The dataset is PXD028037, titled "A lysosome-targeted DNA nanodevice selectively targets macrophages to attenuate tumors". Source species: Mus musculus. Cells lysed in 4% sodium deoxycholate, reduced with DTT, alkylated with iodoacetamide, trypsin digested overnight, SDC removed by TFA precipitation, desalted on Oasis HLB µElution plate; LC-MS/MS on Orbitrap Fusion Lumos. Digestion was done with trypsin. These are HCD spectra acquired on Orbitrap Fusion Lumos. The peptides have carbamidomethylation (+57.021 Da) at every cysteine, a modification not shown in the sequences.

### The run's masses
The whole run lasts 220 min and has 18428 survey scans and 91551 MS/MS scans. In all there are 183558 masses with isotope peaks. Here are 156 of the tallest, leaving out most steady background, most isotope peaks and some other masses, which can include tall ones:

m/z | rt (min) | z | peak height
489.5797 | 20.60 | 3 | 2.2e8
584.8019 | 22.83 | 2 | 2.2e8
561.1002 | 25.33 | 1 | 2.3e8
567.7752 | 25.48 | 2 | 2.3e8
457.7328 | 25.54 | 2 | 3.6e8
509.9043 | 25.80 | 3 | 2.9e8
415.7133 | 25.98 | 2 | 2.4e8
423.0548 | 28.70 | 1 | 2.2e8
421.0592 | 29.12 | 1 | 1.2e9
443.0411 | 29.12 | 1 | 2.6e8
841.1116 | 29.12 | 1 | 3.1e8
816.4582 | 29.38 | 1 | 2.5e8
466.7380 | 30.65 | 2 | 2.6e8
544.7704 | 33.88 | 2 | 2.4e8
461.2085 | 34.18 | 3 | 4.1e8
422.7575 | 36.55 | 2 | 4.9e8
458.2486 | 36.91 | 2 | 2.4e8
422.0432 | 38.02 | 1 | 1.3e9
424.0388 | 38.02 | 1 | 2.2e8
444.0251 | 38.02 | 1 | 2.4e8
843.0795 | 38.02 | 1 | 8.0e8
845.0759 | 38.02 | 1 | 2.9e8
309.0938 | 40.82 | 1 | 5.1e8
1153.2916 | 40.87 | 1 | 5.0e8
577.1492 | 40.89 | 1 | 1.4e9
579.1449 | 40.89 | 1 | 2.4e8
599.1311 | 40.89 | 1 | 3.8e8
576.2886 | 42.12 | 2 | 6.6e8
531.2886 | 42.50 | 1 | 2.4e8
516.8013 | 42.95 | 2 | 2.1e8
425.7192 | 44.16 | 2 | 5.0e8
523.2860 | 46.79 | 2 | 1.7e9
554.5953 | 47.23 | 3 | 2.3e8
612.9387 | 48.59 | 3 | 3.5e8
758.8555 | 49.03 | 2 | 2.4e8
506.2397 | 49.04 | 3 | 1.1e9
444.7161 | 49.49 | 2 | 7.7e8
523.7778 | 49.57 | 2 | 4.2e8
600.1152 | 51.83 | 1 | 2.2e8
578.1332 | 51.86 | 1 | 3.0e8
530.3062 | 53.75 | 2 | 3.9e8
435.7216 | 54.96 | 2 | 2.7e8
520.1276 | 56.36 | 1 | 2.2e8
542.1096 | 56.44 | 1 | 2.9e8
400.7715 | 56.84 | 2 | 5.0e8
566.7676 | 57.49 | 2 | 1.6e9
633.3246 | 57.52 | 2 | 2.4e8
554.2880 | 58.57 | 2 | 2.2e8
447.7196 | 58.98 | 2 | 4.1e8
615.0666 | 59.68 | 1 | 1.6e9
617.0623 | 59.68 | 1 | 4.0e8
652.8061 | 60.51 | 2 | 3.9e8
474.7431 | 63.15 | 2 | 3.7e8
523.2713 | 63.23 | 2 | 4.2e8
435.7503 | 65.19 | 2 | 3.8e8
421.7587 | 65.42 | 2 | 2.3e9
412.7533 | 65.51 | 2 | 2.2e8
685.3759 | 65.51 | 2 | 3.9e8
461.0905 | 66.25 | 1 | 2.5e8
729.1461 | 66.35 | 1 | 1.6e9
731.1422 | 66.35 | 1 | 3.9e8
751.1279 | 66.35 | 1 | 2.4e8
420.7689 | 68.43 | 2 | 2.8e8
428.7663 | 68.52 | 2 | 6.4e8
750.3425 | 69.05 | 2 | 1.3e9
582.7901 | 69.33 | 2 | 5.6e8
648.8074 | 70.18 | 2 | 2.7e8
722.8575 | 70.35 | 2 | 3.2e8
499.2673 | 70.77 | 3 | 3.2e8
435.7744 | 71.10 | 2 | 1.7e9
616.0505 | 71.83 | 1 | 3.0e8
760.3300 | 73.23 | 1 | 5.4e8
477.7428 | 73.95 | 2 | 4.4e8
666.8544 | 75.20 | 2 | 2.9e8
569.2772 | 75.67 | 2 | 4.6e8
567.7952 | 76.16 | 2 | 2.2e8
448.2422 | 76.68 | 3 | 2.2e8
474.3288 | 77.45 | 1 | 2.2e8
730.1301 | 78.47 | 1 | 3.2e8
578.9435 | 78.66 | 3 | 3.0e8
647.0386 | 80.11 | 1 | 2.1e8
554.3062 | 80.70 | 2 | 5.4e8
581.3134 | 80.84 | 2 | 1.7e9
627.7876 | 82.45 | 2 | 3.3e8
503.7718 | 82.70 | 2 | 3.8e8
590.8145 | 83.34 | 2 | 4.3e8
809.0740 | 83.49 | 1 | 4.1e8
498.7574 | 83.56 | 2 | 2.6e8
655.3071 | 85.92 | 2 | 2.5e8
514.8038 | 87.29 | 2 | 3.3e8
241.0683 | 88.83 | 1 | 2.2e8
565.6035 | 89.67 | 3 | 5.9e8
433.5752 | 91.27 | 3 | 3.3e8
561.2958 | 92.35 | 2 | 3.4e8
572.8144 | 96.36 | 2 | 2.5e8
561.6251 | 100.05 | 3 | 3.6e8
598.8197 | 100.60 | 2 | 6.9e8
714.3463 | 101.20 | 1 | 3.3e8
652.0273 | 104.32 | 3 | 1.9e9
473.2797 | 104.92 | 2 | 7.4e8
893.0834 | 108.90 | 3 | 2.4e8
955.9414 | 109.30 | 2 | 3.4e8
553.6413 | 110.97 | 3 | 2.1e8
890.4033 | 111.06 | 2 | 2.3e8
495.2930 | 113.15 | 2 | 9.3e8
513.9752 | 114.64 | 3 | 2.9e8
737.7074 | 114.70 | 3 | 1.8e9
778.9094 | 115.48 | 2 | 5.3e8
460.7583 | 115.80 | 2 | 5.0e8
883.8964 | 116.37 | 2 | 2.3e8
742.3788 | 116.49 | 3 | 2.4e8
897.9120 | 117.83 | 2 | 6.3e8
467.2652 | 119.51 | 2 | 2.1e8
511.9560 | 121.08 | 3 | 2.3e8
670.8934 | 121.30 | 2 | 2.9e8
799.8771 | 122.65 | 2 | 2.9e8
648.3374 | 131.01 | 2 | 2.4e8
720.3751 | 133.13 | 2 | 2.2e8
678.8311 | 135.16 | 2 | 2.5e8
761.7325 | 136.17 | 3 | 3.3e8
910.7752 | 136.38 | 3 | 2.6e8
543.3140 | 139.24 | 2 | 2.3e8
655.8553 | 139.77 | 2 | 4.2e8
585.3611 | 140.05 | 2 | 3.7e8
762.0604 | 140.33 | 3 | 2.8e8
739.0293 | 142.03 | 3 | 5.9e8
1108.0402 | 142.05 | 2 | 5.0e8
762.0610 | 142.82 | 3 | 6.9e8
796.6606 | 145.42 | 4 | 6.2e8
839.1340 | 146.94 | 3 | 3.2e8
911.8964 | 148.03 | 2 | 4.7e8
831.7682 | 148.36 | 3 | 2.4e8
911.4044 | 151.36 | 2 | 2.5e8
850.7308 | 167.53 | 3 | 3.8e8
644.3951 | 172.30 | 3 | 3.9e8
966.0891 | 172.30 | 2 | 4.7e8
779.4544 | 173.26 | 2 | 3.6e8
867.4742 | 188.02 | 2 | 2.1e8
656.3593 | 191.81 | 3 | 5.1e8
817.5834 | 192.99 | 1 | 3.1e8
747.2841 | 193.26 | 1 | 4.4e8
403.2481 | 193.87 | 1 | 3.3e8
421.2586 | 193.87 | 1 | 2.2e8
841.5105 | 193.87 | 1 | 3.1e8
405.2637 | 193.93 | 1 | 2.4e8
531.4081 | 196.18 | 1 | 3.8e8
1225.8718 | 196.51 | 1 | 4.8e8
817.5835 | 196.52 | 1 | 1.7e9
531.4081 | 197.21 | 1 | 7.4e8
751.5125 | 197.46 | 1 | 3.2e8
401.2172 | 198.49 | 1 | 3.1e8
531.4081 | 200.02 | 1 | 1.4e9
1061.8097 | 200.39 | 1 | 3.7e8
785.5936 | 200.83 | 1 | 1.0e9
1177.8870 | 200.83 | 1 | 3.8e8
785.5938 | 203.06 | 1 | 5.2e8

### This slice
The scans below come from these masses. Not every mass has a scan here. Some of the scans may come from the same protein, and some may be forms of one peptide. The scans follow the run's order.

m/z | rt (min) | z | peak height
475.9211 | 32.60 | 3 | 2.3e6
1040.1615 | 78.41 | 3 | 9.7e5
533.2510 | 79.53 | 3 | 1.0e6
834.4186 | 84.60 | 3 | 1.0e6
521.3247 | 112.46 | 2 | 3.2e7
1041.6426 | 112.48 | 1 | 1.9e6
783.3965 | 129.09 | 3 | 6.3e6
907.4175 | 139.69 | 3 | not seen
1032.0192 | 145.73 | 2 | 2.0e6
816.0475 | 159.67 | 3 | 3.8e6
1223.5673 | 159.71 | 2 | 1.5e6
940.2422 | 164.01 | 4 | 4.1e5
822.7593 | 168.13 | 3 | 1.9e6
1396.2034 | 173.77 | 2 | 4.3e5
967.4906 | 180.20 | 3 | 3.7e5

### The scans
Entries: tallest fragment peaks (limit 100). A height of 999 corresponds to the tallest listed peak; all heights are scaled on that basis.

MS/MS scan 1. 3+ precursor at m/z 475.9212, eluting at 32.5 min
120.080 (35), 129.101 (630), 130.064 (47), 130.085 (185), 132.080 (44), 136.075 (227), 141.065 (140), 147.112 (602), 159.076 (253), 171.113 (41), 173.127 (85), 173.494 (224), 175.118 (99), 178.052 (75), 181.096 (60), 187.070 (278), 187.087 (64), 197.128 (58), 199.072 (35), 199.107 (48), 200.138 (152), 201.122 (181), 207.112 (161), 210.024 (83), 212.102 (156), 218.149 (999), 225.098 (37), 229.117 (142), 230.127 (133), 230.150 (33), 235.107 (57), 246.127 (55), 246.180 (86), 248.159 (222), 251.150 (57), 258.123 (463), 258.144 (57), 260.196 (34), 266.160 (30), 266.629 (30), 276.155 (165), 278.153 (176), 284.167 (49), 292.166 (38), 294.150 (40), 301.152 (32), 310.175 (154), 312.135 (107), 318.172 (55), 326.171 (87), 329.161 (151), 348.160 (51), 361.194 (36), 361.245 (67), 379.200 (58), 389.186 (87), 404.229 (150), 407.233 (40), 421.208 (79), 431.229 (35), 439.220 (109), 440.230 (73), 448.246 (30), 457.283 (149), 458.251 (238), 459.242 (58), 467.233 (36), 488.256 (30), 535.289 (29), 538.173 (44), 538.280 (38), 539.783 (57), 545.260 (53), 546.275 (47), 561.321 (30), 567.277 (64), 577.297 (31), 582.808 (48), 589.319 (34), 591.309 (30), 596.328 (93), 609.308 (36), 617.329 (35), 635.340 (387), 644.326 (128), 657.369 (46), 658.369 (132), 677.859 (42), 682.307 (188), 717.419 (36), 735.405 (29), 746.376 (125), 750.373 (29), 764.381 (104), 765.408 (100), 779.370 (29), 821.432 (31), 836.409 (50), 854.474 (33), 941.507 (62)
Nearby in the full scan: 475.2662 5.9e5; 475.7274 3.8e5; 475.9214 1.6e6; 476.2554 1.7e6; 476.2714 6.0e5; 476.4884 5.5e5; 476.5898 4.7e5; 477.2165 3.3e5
Annotated peaks: [(129.101, "y1-H2O"), (130.085, "y1-NH3"), (136.075, "imm Y"), (147.112, "y1"), (173.127, "y3++"), (207.112, "a2"), (235.107, "b2"), (246.180, "y2"), (467.233, "b4-H2O"), (539.783, "y9++"), (589.319, "y5"), (596.328, "y10++"), (677.859, "y11++"), (717.419, "y6"), (854.474, "y7"), (941.507, "y8")]
Best candidate: AYLHSHKDEVVK
Estimated probability: 99%
Lower-ranked matches: none found

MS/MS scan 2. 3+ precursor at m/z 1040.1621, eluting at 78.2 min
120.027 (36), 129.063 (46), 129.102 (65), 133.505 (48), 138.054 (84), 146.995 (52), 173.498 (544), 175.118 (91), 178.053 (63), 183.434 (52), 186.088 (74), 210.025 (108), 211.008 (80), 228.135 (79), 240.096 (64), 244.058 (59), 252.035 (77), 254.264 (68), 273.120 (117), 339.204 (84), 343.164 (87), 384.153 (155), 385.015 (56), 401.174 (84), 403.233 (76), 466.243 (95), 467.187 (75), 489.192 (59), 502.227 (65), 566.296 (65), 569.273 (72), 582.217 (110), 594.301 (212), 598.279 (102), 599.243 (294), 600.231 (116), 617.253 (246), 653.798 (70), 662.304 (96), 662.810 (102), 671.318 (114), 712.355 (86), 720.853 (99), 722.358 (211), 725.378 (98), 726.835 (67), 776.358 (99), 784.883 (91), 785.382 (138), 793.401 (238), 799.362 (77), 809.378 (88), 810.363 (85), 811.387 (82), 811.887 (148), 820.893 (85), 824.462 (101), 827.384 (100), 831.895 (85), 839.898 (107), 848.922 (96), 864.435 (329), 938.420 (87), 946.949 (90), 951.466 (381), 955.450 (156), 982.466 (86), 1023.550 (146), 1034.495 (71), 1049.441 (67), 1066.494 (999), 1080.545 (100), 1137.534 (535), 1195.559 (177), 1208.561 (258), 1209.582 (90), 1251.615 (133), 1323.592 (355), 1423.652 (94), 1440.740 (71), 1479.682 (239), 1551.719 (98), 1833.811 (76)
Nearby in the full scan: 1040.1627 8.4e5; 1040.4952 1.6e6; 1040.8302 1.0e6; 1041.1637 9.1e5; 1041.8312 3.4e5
Annotated peaks: [(175.118, "y1"), (186.088, "int(GQ)"), (228.135, "int(VQ)"), (273.120, "b3"), (339.204, "int(PLQ)"), (343.164, "int(AGVD)"), (384.153, "b4-NH3"), (401.174, "b4"), (466.243, "y3"), (502.227, "b5"), (569.273, "y10++"), (594.301, "y4"), (598.279, "b11-NH3++"), (599.243, "b6-H2O"), (600.231, "b6-NH3"), (617.253, "b6"), (662.304, "y12++"), (662.810, "b12-NH3++"), (671.318, "b12++"), (720.853, "b13++"), (722.358, "y5"), (784.883, "b14++"), (785.382, "b14++ iso1"), (793.401, "y6"), (809.378, "b8-H2O"), (810.363, "b8-NH3"), (811.387, "b15-H2O++"), (811.887, "b15-NH3++"), (827.384, "b8"), (839.898, "y16++"), (848.922, "b16++"), (864.435, "y7"), (938.420, "b9-NH3"), (946.949, "b18-H2O++"), (951.466, "y8"), (955.450, "b9"), (982.466, "b19-H2O++"), (1034.495, "p-NH3+++"), (1066.494, "y9"), (1137.534, "y10"), (1195.559, "b11-NH3"), (1208.561, "y11"), (1251.615, "y23++"), (1323.592, "y12"), (1479.682, "y14"), (1551.719, "b14-NH3")]
Best candidate: QSGQTDPLQKEEVQAGVDAAN[+0.9840]SAAQQYQR
Estimated probability: 99%
Lower-ranked matches: none found

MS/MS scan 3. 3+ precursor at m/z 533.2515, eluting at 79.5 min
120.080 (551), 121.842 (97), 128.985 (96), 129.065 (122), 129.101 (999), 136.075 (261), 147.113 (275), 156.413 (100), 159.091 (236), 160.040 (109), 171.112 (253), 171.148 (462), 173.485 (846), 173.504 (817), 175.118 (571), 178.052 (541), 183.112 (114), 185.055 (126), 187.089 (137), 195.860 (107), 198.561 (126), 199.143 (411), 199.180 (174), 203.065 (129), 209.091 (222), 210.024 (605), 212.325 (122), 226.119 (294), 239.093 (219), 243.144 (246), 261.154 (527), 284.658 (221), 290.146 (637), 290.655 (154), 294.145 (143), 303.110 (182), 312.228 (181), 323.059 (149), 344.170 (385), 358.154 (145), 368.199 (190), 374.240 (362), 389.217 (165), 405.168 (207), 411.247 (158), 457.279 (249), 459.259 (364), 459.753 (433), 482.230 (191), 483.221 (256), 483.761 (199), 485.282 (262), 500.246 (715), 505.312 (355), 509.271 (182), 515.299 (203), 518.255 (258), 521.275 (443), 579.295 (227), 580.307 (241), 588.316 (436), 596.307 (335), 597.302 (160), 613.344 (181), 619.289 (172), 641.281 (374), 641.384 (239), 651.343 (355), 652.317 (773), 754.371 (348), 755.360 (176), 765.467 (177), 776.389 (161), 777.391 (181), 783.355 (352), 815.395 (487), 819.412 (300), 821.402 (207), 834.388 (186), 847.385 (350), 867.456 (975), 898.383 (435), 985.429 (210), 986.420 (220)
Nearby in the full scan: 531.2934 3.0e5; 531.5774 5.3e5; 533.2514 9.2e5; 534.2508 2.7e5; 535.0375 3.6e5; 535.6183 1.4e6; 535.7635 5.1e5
Annotated peaks: [(129.101, "y1-H2O"), (147.113, "y1"), (226.119, "b2-NH3"), (243.144, "b2"), (261.154, "y2"), (374.240, "y3"), (457.279, "y4-CH4SO"), (483.221, "b4-NH3"), (500.246, "b4"), (521.275, "y4"), (588.316, "y5-CH4SO"), (596.307, "b5-NH3"), (652.317, "y5"), (783.355, "y6"), (815.395, "b7"), (834.388, "y7-CH4SO"), (898.383, "y7")]
Best candidate: NKEQLSDMMM[+15.9949]INK
Estimated probability: 95%
Lower-ranked matches: none found
Apparently also in the isolation window: KFSEEPEVAANFTK (3+, m/z 532.94): y4 509.271, y5 580.307, y6 651.343, b7 847.385

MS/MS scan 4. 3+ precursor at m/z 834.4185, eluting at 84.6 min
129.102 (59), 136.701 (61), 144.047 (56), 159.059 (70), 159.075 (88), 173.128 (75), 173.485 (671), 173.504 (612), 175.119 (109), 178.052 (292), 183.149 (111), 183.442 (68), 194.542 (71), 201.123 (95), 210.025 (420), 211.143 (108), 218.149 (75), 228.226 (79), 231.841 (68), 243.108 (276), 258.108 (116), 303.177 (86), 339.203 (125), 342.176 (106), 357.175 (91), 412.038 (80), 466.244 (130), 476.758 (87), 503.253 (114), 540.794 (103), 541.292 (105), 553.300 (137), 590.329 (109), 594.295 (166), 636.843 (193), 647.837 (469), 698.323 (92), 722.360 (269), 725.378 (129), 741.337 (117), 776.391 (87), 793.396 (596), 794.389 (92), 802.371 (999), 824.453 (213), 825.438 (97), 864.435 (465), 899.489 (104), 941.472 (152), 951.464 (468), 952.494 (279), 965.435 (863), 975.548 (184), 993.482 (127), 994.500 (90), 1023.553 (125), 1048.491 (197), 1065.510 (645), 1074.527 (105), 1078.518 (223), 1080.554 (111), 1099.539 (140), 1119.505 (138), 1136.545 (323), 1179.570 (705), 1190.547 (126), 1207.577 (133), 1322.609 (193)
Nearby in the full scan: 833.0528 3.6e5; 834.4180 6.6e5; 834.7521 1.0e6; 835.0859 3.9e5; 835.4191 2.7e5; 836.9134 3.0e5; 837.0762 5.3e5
Relative to scan 2, this peptide measures about 617.23 Da lighter. The peaks in common include scan 2's y1, y3, y4, y5, y6, y7 and y8.
Annotated peaks: [(159.075, "int(SA)"), (175.119, "y1"), (183.149, "a2"), (211.143, "b2"), (258.108, "int(DAA)"), (303.177, "y2"), (339.203, "b3"), (357.175, "int(EVQ)"), (466.244, "y3"), (476.758, "b8++"), (540.794, "b10++"), (541.292, "b10++ iso1"), (590.329, "b11++"), (594.295, "y4"), (647.837, "b12++"), (722.360, "y5"), (725.378, "b6"), (793.396, "y6"), (824.453, "b7"), (864.435, "y7"), (951.464, "y8"), (1023.553, "b9"), (1048.491, "y9-NH3"), (1065.510, "y9"), (1080.554, "b10"), (1119.505, "y10-NH3"), (1136.545, "y10"), (1190.547, "y11-NH3"), (1207.577, "y11"), (1322.609, "y12")]
Best candidate: PLQKEEVQAGVDAANSAAQQYQR
Estimated probability: 99%
Lower-ranked matches: none found

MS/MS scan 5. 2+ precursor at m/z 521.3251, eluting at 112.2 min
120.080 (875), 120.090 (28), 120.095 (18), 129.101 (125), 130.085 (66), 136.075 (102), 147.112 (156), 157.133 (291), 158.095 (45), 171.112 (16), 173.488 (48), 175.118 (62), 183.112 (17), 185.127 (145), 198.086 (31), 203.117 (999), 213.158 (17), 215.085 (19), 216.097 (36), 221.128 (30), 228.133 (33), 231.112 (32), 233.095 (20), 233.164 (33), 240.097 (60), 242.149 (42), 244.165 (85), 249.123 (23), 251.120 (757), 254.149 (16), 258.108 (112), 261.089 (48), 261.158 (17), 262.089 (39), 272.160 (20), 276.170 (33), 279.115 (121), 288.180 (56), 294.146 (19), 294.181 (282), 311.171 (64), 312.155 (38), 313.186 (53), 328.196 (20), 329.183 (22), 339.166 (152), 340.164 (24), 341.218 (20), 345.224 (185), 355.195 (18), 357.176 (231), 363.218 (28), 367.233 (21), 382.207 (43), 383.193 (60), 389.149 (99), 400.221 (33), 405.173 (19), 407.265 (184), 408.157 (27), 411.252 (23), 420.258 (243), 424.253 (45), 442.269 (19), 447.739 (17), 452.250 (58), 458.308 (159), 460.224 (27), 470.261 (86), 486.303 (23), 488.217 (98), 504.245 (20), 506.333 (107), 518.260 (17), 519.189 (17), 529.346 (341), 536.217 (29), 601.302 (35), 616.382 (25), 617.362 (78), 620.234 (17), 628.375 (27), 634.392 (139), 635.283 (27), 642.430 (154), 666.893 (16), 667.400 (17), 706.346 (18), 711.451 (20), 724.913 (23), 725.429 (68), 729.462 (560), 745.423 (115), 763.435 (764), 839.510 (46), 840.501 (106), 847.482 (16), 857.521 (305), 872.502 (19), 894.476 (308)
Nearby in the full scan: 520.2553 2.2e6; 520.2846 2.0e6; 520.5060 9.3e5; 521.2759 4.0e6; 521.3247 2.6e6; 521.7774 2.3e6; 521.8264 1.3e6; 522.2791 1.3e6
Annotated peaks: [(157.133, "a2"), (158.095, "y1-NH3"), (175.118, "y1"), (185.127, "b2"), (242.149, "int(ALG)"), (254.149, "int(SLA-H2O)"), (272.160, "int(SLA)"), (311.171, "int(LQS-H2O)"), (313.186, "b3"), (328.196, "y3-NH3"), (329.183, "int(LQS)"), (345.224, "y3"), (382.207, "b4-H2O"), (383.193, "b4-NH3"), (400.221, "b4"), (420.258, "y8-H2O++"), (442.269, "int(LQSL)"), (458.308, "y4"), (529.346, "y5"), (642.430, "y6"), (711.451, "y7-H2O"), (729.462, "y7"), (839.510, "y8-H2O"), (840.501, "y8-NH3"), (857.521, "y8")]
Best candidate: ALQSLALGLR
Estimated probability: 99%
Lower-ranked matches: none found

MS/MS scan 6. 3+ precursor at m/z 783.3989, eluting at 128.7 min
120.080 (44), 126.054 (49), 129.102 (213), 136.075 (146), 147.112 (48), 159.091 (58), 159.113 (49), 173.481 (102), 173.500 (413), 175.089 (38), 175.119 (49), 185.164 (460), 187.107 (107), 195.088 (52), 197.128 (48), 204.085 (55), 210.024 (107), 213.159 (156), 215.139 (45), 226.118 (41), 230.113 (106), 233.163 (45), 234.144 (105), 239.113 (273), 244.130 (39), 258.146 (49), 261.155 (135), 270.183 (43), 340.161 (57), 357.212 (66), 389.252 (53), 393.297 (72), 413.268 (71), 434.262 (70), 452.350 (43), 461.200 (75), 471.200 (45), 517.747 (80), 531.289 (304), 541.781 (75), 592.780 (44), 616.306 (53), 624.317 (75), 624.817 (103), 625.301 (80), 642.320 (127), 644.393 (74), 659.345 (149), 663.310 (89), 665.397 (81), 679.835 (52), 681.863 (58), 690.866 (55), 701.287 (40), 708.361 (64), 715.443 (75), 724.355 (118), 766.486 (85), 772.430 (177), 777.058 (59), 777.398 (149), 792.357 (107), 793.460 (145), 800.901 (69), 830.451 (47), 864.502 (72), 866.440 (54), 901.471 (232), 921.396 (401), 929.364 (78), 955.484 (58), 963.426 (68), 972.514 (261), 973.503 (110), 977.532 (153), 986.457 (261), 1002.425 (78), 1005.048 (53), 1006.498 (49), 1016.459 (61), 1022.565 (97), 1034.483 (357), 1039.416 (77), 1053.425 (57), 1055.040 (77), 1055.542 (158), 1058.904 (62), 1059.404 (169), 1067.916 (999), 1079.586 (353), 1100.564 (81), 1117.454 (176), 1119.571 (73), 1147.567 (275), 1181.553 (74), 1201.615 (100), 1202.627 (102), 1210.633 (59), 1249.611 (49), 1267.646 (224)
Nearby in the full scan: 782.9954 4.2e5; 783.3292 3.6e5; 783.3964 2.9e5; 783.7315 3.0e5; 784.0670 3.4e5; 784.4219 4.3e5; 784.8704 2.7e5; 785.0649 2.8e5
Annotated peaks: [(129.102, "y1-H2O"), (136.075, "imm Y"), (147.112, "y1"), (244.130, "y2-NH3"), (261.155, "y2"), (461.200, "b7++"), (517.747, "b8++"), (531.289, "y5"), (541.781, "y10-H2O++"), (624.817, "b10++"), (642.320, "y6-NH3"), (659.345, "y6"), (663.310, "b5"), (679.835, "b11-H2O++"), (724.355, "b12++"), (772.430, "y7"), (777.398, "p-H2O+++"), (792.357, "b6"), (901.471, "y8"), (921.396, "b7"), (955.484, "y9-NH3"), (972.514, "y9"), (986.457, "b17-NH3++"), (1016.459, "b8-H2O"), (1034.483, "b8"), (1100.564, "y10"), (1119.571, "a9"), (1147.567, "b9"), (1201.615, "y11"), (1202.627, "y11 iso1")]
Best candidate: ERDVYEELLTQAEIQGNVNK
Estimated probability: 99%
Lower-ranked matches: none found
Apparently also in the isolation window: SVIGMGTGAGAYILTR (2+, m/z 783.92): y1 175.119, b2 187.107, b4 357.212, y3 389.252, y5 665.397, y7 793.460, y10 1022.565, y11 1079.586, y13 1267.646

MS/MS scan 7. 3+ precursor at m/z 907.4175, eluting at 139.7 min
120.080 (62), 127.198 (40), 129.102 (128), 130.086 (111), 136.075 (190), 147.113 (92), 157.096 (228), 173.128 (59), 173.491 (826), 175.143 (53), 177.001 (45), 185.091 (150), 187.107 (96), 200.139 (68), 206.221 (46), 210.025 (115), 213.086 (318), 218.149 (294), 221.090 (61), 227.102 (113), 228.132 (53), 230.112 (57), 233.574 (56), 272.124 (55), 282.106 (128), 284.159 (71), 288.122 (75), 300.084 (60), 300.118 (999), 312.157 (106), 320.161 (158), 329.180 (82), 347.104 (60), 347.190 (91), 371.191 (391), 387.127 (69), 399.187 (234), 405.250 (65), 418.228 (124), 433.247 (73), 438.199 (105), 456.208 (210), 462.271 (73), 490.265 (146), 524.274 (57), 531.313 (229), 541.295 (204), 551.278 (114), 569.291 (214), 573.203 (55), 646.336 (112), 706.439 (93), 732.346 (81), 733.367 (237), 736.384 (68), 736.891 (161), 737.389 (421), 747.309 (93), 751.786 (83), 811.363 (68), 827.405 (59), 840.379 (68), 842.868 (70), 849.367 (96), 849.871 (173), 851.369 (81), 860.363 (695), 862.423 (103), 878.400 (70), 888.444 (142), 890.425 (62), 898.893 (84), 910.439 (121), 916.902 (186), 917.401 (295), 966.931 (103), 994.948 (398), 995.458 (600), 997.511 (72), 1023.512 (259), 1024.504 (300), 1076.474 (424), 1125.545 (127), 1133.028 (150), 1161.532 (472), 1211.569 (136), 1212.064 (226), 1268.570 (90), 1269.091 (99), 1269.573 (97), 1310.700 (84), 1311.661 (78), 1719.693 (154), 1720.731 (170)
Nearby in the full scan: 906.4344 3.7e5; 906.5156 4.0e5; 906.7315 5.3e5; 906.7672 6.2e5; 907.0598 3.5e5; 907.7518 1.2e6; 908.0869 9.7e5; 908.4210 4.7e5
Annotated peaks: [(129.102, "y1-H2O"), (130.086, "y1-NH3"), (136.075, "imm Y"), (147.113, "y1"), (157.096, "a2"), (185.091, "b2"), (200.139, "y2-H2O"), (213.086, "int(PD)"), (218.149, "y2"), (221.090, "int(YG)"), (227.102, "int(PE)"), (272.124, "a3"), (282.106, "b3-H2O"), (300.118, "b3"), (312.157, "int(PDV)"), (320.161, "int(YGV)"), (329.180, "y3-H2O"), (347.104, "int(ECG)"), (347.190, "y3"), (371.191, "a4"), (399.187, "b4"), (418.228, "y4"), (438.199, "b5-H2O"), (456.208, "b5"), (531.313, "y5"), (541.295, "a6"), (551.278, "b6-H2O"), (569.291, "b6"), (646.336, "y6"), (732.346, "b7"), (733.367, "y7"), (747.309, "y13++"), (851.369, "y15-H2O++"), (860.363, "y15++"), (878.400, "y24+++"), (888.444, "b9"), (916.902, "y16++"), (917.401, "y16++ iso1"), (994.948, "y18++"), (995.458, "y18++ iso1"), (1024.504, "y9"), (1076.474, "y19++"), (1125.545, "y10"), (1133.028, "y20++"), (1161.532, "y21++"), (1268.570, "y23++"), (1719.693, "y15")]
Best candidate: SPDVGLYGVIPECGETYQSDLAEAK, carrying a sodium ion in place of a proton (+21.982 Da) at an undetermined site
Estimated probability: 90%
Lower-ranked matches: none found

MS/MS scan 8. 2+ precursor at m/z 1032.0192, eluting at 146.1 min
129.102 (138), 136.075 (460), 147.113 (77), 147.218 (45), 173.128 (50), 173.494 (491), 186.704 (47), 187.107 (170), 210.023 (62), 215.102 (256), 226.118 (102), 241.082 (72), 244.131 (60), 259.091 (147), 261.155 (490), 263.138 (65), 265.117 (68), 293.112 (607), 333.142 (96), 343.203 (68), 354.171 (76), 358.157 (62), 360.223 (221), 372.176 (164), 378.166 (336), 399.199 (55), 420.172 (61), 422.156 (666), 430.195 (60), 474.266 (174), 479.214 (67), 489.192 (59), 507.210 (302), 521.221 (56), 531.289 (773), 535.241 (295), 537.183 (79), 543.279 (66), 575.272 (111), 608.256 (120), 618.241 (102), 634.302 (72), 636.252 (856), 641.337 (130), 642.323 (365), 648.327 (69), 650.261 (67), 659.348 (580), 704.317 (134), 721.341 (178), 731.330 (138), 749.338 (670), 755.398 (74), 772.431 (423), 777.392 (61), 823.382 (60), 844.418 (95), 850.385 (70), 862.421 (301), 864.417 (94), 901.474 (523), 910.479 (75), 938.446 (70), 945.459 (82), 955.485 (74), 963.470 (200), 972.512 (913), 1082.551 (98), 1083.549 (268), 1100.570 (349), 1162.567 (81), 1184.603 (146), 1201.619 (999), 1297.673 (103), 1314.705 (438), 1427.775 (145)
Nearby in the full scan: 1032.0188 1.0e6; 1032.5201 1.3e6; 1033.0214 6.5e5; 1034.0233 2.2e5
Compared with scan 6, the neutral mass is about 285.15 Da lighter. Shared peaks include that scan's y2, y5, y6, y7, y8, y9, y10 and y11. Shifted by that mass: scan 6's b5 to 378.166 (b3 here), b6 to 507.210 (b4 here), b7 to 636.252 (b5 here), b8 to 749.338 (b6 here), b9 to 862.421 (b7 here).
Annotated peaks: [(129.102, "y1-H2O"), (136.075, "imm Y"), (147.113, "y1"), (187.107, "a2"), (215.102, "b2"), (241.082, "int(EE-H2O)"), (244.131, "y2-NH3"), (259.091, "int(EE)"), (261.155, "y2"), (263.138, "int(VY)"), (265.117, "int(YE-CO)"), (293.112, "int(YE)"), (343.203, "y3-NH3"), (360.223, "y3"), (372.176, "int(EEL)"), (378.166, "b3"), (399.199, "int(QGNV)"), (422.156, "int(YEE)"), (430.195, "int(TQAE)"), (474.266, "y4"), (479.214, "a4"), (507.210, "b4"), (521.221, "int(VYEE)"), (531.289, "y5"), (535.241, "int(YEEL)"), (608.256, "a5"), (618.241, "b5-H2O"), (636.252, "b5"), (642.323, "y6-NH3"), (659.348, "y6"), (721.341, "a6"), (731.330, "b6-H2O"), (749.338, "b6"), (755.398, "y7-NH3"), (772.431, "y7"), (844.418, "b7-H2O"), (862.421, "b7"), (901.474, "y8"), (945.459, "b8-H2O"), (955.485, "y9-NH3"), (963.470, "b8"), (972.512, "y9"), (1082.551, "y10-H2O"), (1083.549, "y10-NH3"), (1100.570, "y10"), (1162.567, "b10"), (1184.603, "y11-NH3"), (1201.619, "y11"), (1297.673, "y12-NH3"), (1314.705, "y12"), (1427.775, "y13")]
Best candidate: DVYEELLTQAEIQGNVNK
Estimated probability: 99%
Lower-ranked matches: none found

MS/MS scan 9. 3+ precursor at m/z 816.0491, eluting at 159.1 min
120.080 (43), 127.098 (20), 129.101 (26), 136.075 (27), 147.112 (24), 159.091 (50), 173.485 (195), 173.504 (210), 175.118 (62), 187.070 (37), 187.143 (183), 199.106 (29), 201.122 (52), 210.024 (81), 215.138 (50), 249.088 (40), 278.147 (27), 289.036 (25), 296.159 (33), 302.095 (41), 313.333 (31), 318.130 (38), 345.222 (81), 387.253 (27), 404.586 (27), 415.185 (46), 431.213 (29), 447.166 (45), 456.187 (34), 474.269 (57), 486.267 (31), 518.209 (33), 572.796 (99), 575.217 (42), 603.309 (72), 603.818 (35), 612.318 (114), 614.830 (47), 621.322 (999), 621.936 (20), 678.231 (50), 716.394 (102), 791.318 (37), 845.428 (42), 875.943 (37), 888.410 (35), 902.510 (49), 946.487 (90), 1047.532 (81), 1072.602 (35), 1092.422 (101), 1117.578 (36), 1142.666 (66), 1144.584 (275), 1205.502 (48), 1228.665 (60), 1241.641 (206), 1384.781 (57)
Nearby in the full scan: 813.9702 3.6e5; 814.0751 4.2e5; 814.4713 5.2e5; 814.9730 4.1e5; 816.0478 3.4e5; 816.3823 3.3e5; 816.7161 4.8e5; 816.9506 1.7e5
Annotated peaks: [(159.091, "imm W"), (175.118, "y1"), (187.070, "int(GE)"), (199.106, "int(PT)"), (296.159, "int(PPT)"), (318.130, "b2"), (345.222, "y3"), (415.185, "int(LGED)"), (447.166, "b3"), (474.269, "y4"), (518.209, "b4"), (572.796, "y10++"), (603.309, "y5"), (612.318, "y11-H2O++"), (621.322, "y11++"), (678.231, "b5"), (716.394, "y6"), (791.318, "b6"), (845.428, "y7"), (875.943, "y16-H2O++"), (946.487, "y8"), (1047.532, "y9"), (1092.422, "b9"), (1144.584, "y10"), (1205.502, "b10"), (1241.641, "y11")]
Best candidate: WMEACLGEDLPPTTELEEGLR
Estimated probability: 99%
Lower-ranked matches: none found

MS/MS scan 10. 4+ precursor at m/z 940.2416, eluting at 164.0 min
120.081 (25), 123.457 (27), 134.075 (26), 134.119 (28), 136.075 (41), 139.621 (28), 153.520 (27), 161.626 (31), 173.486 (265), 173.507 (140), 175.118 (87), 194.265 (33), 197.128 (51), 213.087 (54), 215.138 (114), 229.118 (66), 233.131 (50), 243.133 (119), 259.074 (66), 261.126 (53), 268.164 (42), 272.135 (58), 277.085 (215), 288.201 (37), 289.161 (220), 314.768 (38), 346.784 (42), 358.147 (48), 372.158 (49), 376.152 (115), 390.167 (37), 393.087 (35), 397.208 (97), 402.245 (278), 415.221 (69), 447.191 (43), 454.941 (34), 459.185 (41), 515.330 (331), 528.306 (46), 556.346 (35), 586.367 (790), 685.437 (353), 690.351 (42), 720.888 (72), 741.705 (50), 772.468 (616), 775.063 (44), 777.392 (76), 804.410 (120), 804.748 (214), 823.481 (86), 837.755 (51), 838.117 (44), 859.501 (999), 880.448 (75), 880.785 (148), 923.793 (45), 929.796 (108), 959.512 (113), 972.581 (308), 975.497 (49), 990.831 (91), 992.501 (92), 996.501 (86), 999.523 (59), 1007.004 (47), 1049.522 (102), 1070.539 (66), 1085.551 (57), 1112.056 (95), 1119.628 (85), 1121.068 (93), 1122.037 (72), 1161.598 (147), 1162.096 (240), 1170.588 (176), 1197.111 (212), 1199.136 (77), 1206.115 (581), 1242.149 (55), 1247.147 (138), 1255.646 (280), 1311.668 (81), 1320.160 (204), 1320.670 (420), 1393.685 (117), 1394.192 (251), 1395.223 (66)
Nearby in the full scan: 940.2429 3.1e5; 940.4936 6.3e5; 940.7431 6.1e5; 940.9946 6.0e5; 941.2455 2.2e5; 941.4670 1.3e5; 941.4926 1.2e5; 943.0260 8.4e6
Annotated peaks: [(175.118, "y1"), (215.138, "a2"), (229.118, "int(VE)"), (233.131, "int(M[+15.9949]L-CO)"), (243.133, "b2"), (259.074, "int(EM[+15.9949]-H2O)"), (261.126, "int(M[+15.9949]L)"), (272.135, "y2-NH3"), (277.085, "int(EM[+15.9949])"), (289.161, "y2"), (372.158, "int(EM[+15.9949]L-H2O)"), (376.152, "int(VEM[+15.9949])"), (390.167, "int(EM[+15.9949]L)"), (397.208, "b4-H2O"), (402.245, "y3"), (415.221, "b4"), (447.191, "int(AVEM[+15.9949])"), (515.330, "y4"), (528.306, "b5"), (586.367, "y5"), (685.437, "y6"), (772.468, "y7"), (804.410, "b22+++"), (804.748, "b22+++ iso1"), (859.501, "y8"), (880.448, "b24+++"), (880.785, "b24+++ iso1"), (972.581, "y9"), (999.523, "b9"), (1070.539, "b19++"), (1112.056, "b20-H2O++"), (1119.628, "y10"), (1121.068, "b20++"), (1161.598, "b21-H2O++"), (1162.096, "b21-NH3++"), (1170.588, "b21++"), (1197.111, "b22-H2O++"), (1206.115, "b22++"), (1247.147, "b23-NH3++"), (1255.646, "b23++"), (1311.668, "b24-NH3++"), (1320.160, "b24++"), (1320.670, "b24++ iso1"), (1393.685, "b25++"), (1394.192, "b25++ iso1")]
Best candidate: ELATLQQQSPEHSLTHPELTVAVEM[+15.9949]LSSVALINR
Estimated probability: 99%
Lower-ranked matches: none found

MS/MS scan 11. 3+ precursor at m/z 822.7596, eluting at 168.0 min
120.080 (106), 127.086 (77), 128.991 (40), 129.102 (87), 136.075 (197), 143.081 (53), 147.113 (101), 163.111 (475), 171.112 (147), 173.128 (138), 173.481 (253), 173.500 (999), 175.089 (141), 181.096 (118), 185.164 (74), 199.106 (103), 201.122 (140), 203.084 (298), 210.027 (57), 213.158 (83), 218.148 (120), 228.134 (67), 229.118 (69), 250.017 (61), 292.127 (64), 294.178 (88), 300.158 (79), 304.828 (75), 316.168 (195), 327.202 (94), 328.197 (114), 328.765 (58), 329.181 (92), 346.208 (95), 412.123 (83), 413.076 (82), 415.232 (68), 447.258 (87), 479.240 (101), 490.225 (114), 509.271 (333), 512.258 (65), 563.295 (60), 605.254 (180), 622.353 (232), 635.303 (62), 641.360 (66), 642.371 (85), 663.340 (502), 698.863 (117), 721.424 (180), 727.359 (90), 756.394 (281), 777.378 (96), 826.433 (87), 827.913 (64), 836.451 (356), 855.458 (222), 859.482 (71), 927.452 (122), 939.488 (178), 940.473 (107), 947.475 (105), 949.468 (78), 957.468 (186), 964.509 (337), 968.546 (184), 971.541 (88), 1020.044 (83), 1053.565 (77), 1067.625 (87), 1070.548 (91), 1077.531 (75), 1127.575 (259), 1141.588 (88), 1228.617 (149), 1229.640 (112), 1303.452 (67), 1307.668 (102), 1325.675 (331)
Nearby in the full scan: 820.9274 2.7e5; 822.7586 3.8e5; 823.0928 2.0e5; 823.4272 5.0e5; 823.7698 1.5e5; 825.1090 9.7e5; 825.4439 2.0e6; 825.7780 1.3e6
Annotated peaks: [(129.102, "y1-H2O"), (136.075, "imm Y"), (147.113, "y1"), (171.112, "int(GL)"), (175.089, "a2"), (181.096, "int(PT-H2O)"), (185.164, "int(LV-CO)"), (199.106, "int(PT)"), (201.122, "y2-NH3"), (203.084, "b2"), (213.158, "int(LV)"), (218.148, "y2"), (228.134, "int(NL)"), (292.127, "int(YQ)"), (316.168, "b3"), (327.202, "int(LVN)"), (328.197, "y3-H2O"), (329.181, "y3-NH3"), (346.208, "y3"), (415.232, "b4"), (509.271, "y4"), (512.258, "b5-NH3"), (605.254, "int(PTYQD)"), (622.353, "y5"), (642.371, "b6"), (663.340, "y11++"), (698.863, "y12++"), (721.424, "y6"), (836.451, "y7"), (947.475, "y8-NH3"), (957.468, "b9"), (964.509, "y8"), (1070.548, "b10"), (1127.575, "y9"), (1141.588, "b11"), (1228.617, "y10"), (1307.668, "y11-H2O"), (1325.675, "y11")]
Best candidate: AMLVNLEEGLAPTYQDVLYQAK
Estimated probability: 99%
Lower-ranked matches: none found

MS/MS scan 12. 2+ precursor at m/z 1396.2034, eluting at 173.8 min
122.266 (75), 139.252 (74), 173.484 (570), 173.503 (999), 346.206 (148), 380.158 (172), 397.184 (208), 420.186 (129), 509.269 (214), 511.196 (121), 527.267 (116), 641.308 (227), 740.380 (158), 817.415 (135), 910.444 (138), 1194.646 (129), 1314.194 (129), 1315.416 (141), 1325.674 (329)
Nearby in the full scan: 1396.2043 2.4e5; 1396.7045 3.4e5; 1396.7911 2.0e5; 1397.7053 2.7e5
Compared with scan 11, the neutral mass is about 325.14 Da heavier. Shared peaks include scan 11's y3, y4 and y11. Shifted by that mass: scan 11's b3 to 641.308 (b6 here), b4 to 740.380 (b7 here).
Annotated peaks: [(346.206, "y3"), (380.158, "b4-NH3"), (397.184, "b4"), (509.269, "y4"), (511.196, "b5-NH3"), (527.267, "int(PNAML)"), (641.308, "b6"), (740.380, "b7"), (1325.674, "y11")]
Best candidate: NPNAMLVNLEEGLAPTYQDVLYQAK
Estimated probability: 90%
Lower-ranked matches: none found

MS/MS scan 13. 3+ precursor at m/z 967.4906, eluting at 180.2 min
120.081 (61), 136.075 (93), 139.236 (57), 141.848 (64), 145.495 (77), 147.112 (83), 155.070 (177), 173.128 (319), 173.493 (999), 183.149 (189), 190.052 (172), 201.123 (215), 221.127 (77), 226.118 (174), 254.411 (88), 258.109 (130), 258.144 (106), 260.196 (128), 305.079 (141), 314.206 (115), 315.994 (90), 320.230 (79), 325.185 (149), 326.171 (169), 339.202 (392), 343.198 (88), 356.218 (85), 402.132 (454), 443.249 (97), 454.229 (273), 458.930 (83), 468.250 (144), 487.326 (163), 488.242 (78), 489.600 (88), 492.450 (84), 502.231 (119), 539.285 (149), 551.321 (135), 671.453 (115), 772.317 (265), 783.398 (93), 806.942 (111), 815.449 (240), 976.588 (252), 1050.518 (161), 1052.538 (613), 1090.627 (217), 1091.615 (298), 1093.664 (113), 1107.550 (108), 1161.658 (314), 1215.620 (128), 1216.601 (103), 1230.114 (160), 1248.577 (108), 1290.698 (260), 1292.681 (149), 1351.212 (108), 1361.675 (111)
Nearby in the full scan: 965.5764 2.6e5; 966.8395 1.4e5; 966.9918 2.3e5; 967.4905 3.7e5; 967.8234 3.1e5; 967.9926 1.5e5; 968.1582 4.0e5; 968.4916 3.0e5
Annotated peaks: [(120.081, "imm F"), (136.075, "imm Y"), (147.112, "y1"), (173.128, "a2"), (201.123, "b2"), (258.109, "int(AAD)"), (258.144, "y2-NH3"), (314.206, "b3"), (325.185, "int(PQV)"), (339.202, "int(QLP)"), (356.218, "int(LEL)"), (443.249, "b4"), (502.231, "int(PFAAD)"), (551.321, "y4"), (783.398, "b7-H2O"), (1050.518, "y18++"), (1052.538, "y9"), (1107.550, "y19++"), (1215.620, "y10"), (1248.577, "b11"), (1361.675, "b12")]
Best candidate: TVLELMNPEAQLPQVYPFAADLYQK + a sodium ion in place of a proton (+21.982 Da) (site open)
Estimated probability: 40%
Lower-ranked matches: none found

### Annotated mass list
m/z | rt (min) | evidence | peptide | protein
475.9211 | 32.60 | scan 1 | AYLHSHKDEVVK | Iqgap1
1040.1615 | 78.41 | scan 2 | QSGQTDPLQKEEVQAGVDAAN[+0.9840]SAAQQYQR | Iqgap1
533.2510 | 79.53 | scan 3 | NKEQLSDMMM[+15.9949]INK | Iqgap1
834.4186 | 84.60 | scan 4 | PLQKEEVQAGVDAANSAAQQYQR | Iqgap1
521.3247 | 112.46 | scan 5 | ALQSLALGLR | Iqgap1
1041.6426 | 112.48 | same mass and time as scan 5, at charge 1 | ALQSLALGLR | Iqgap1
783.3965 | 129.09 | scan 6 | ERDVYEELLTQAEIQGNVNK | Iqgap1
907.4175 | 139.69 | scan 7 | SPDVGLYGVIPECGETYQSDLAEAK + a sodium ion in place of a proton (+21.982 Da) (site open) | Iqgap1
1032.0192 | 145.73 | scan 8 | DVYEELLTQAEIQGNVNK | Iqgap1
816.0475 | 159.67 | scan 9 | WMEACLGEDLPPTTELEEGLR | Iqgap1
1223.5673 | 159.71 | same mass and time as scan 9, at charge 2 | WMEACLGEDLPPTTELEEGLR | Iqgap1
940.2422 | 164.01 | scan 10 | ELATLQQQSPEHSLTHPELTVAVEM[+15.9949]LSSVALINR | Iqgap1
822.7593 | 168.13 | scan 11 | AMLVNLEEGLAPTYQDVLYQAK | Iqgap1
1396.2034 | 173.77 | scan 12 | NPNAMLVNLEEGLAPTYQDVLYQAK | Iqgap1
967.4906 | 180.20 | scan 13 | TVLELMNPEAQLPQVYPFAADLYQK and a sodium ion in place of a proton (+21.982 Da), position not fixed by the fragments (only a guess) | Iqgap1, if the peptide is right

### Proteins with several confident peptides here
- Scans 1, 2, 3, 4, 5, 6, 7, 8, 9, 10, 11 and 12: 12 peptides of Ras GTPase-activating-like protein IQGAP1 (Iqgap1, Q9JKF1). These scans cover residues 53-73, 242-266, 283-302, 327-336, 359-387, 432-465, 648-672, 800-811 and 941-953 of its 1657 residues. Scan 13 may belong here too.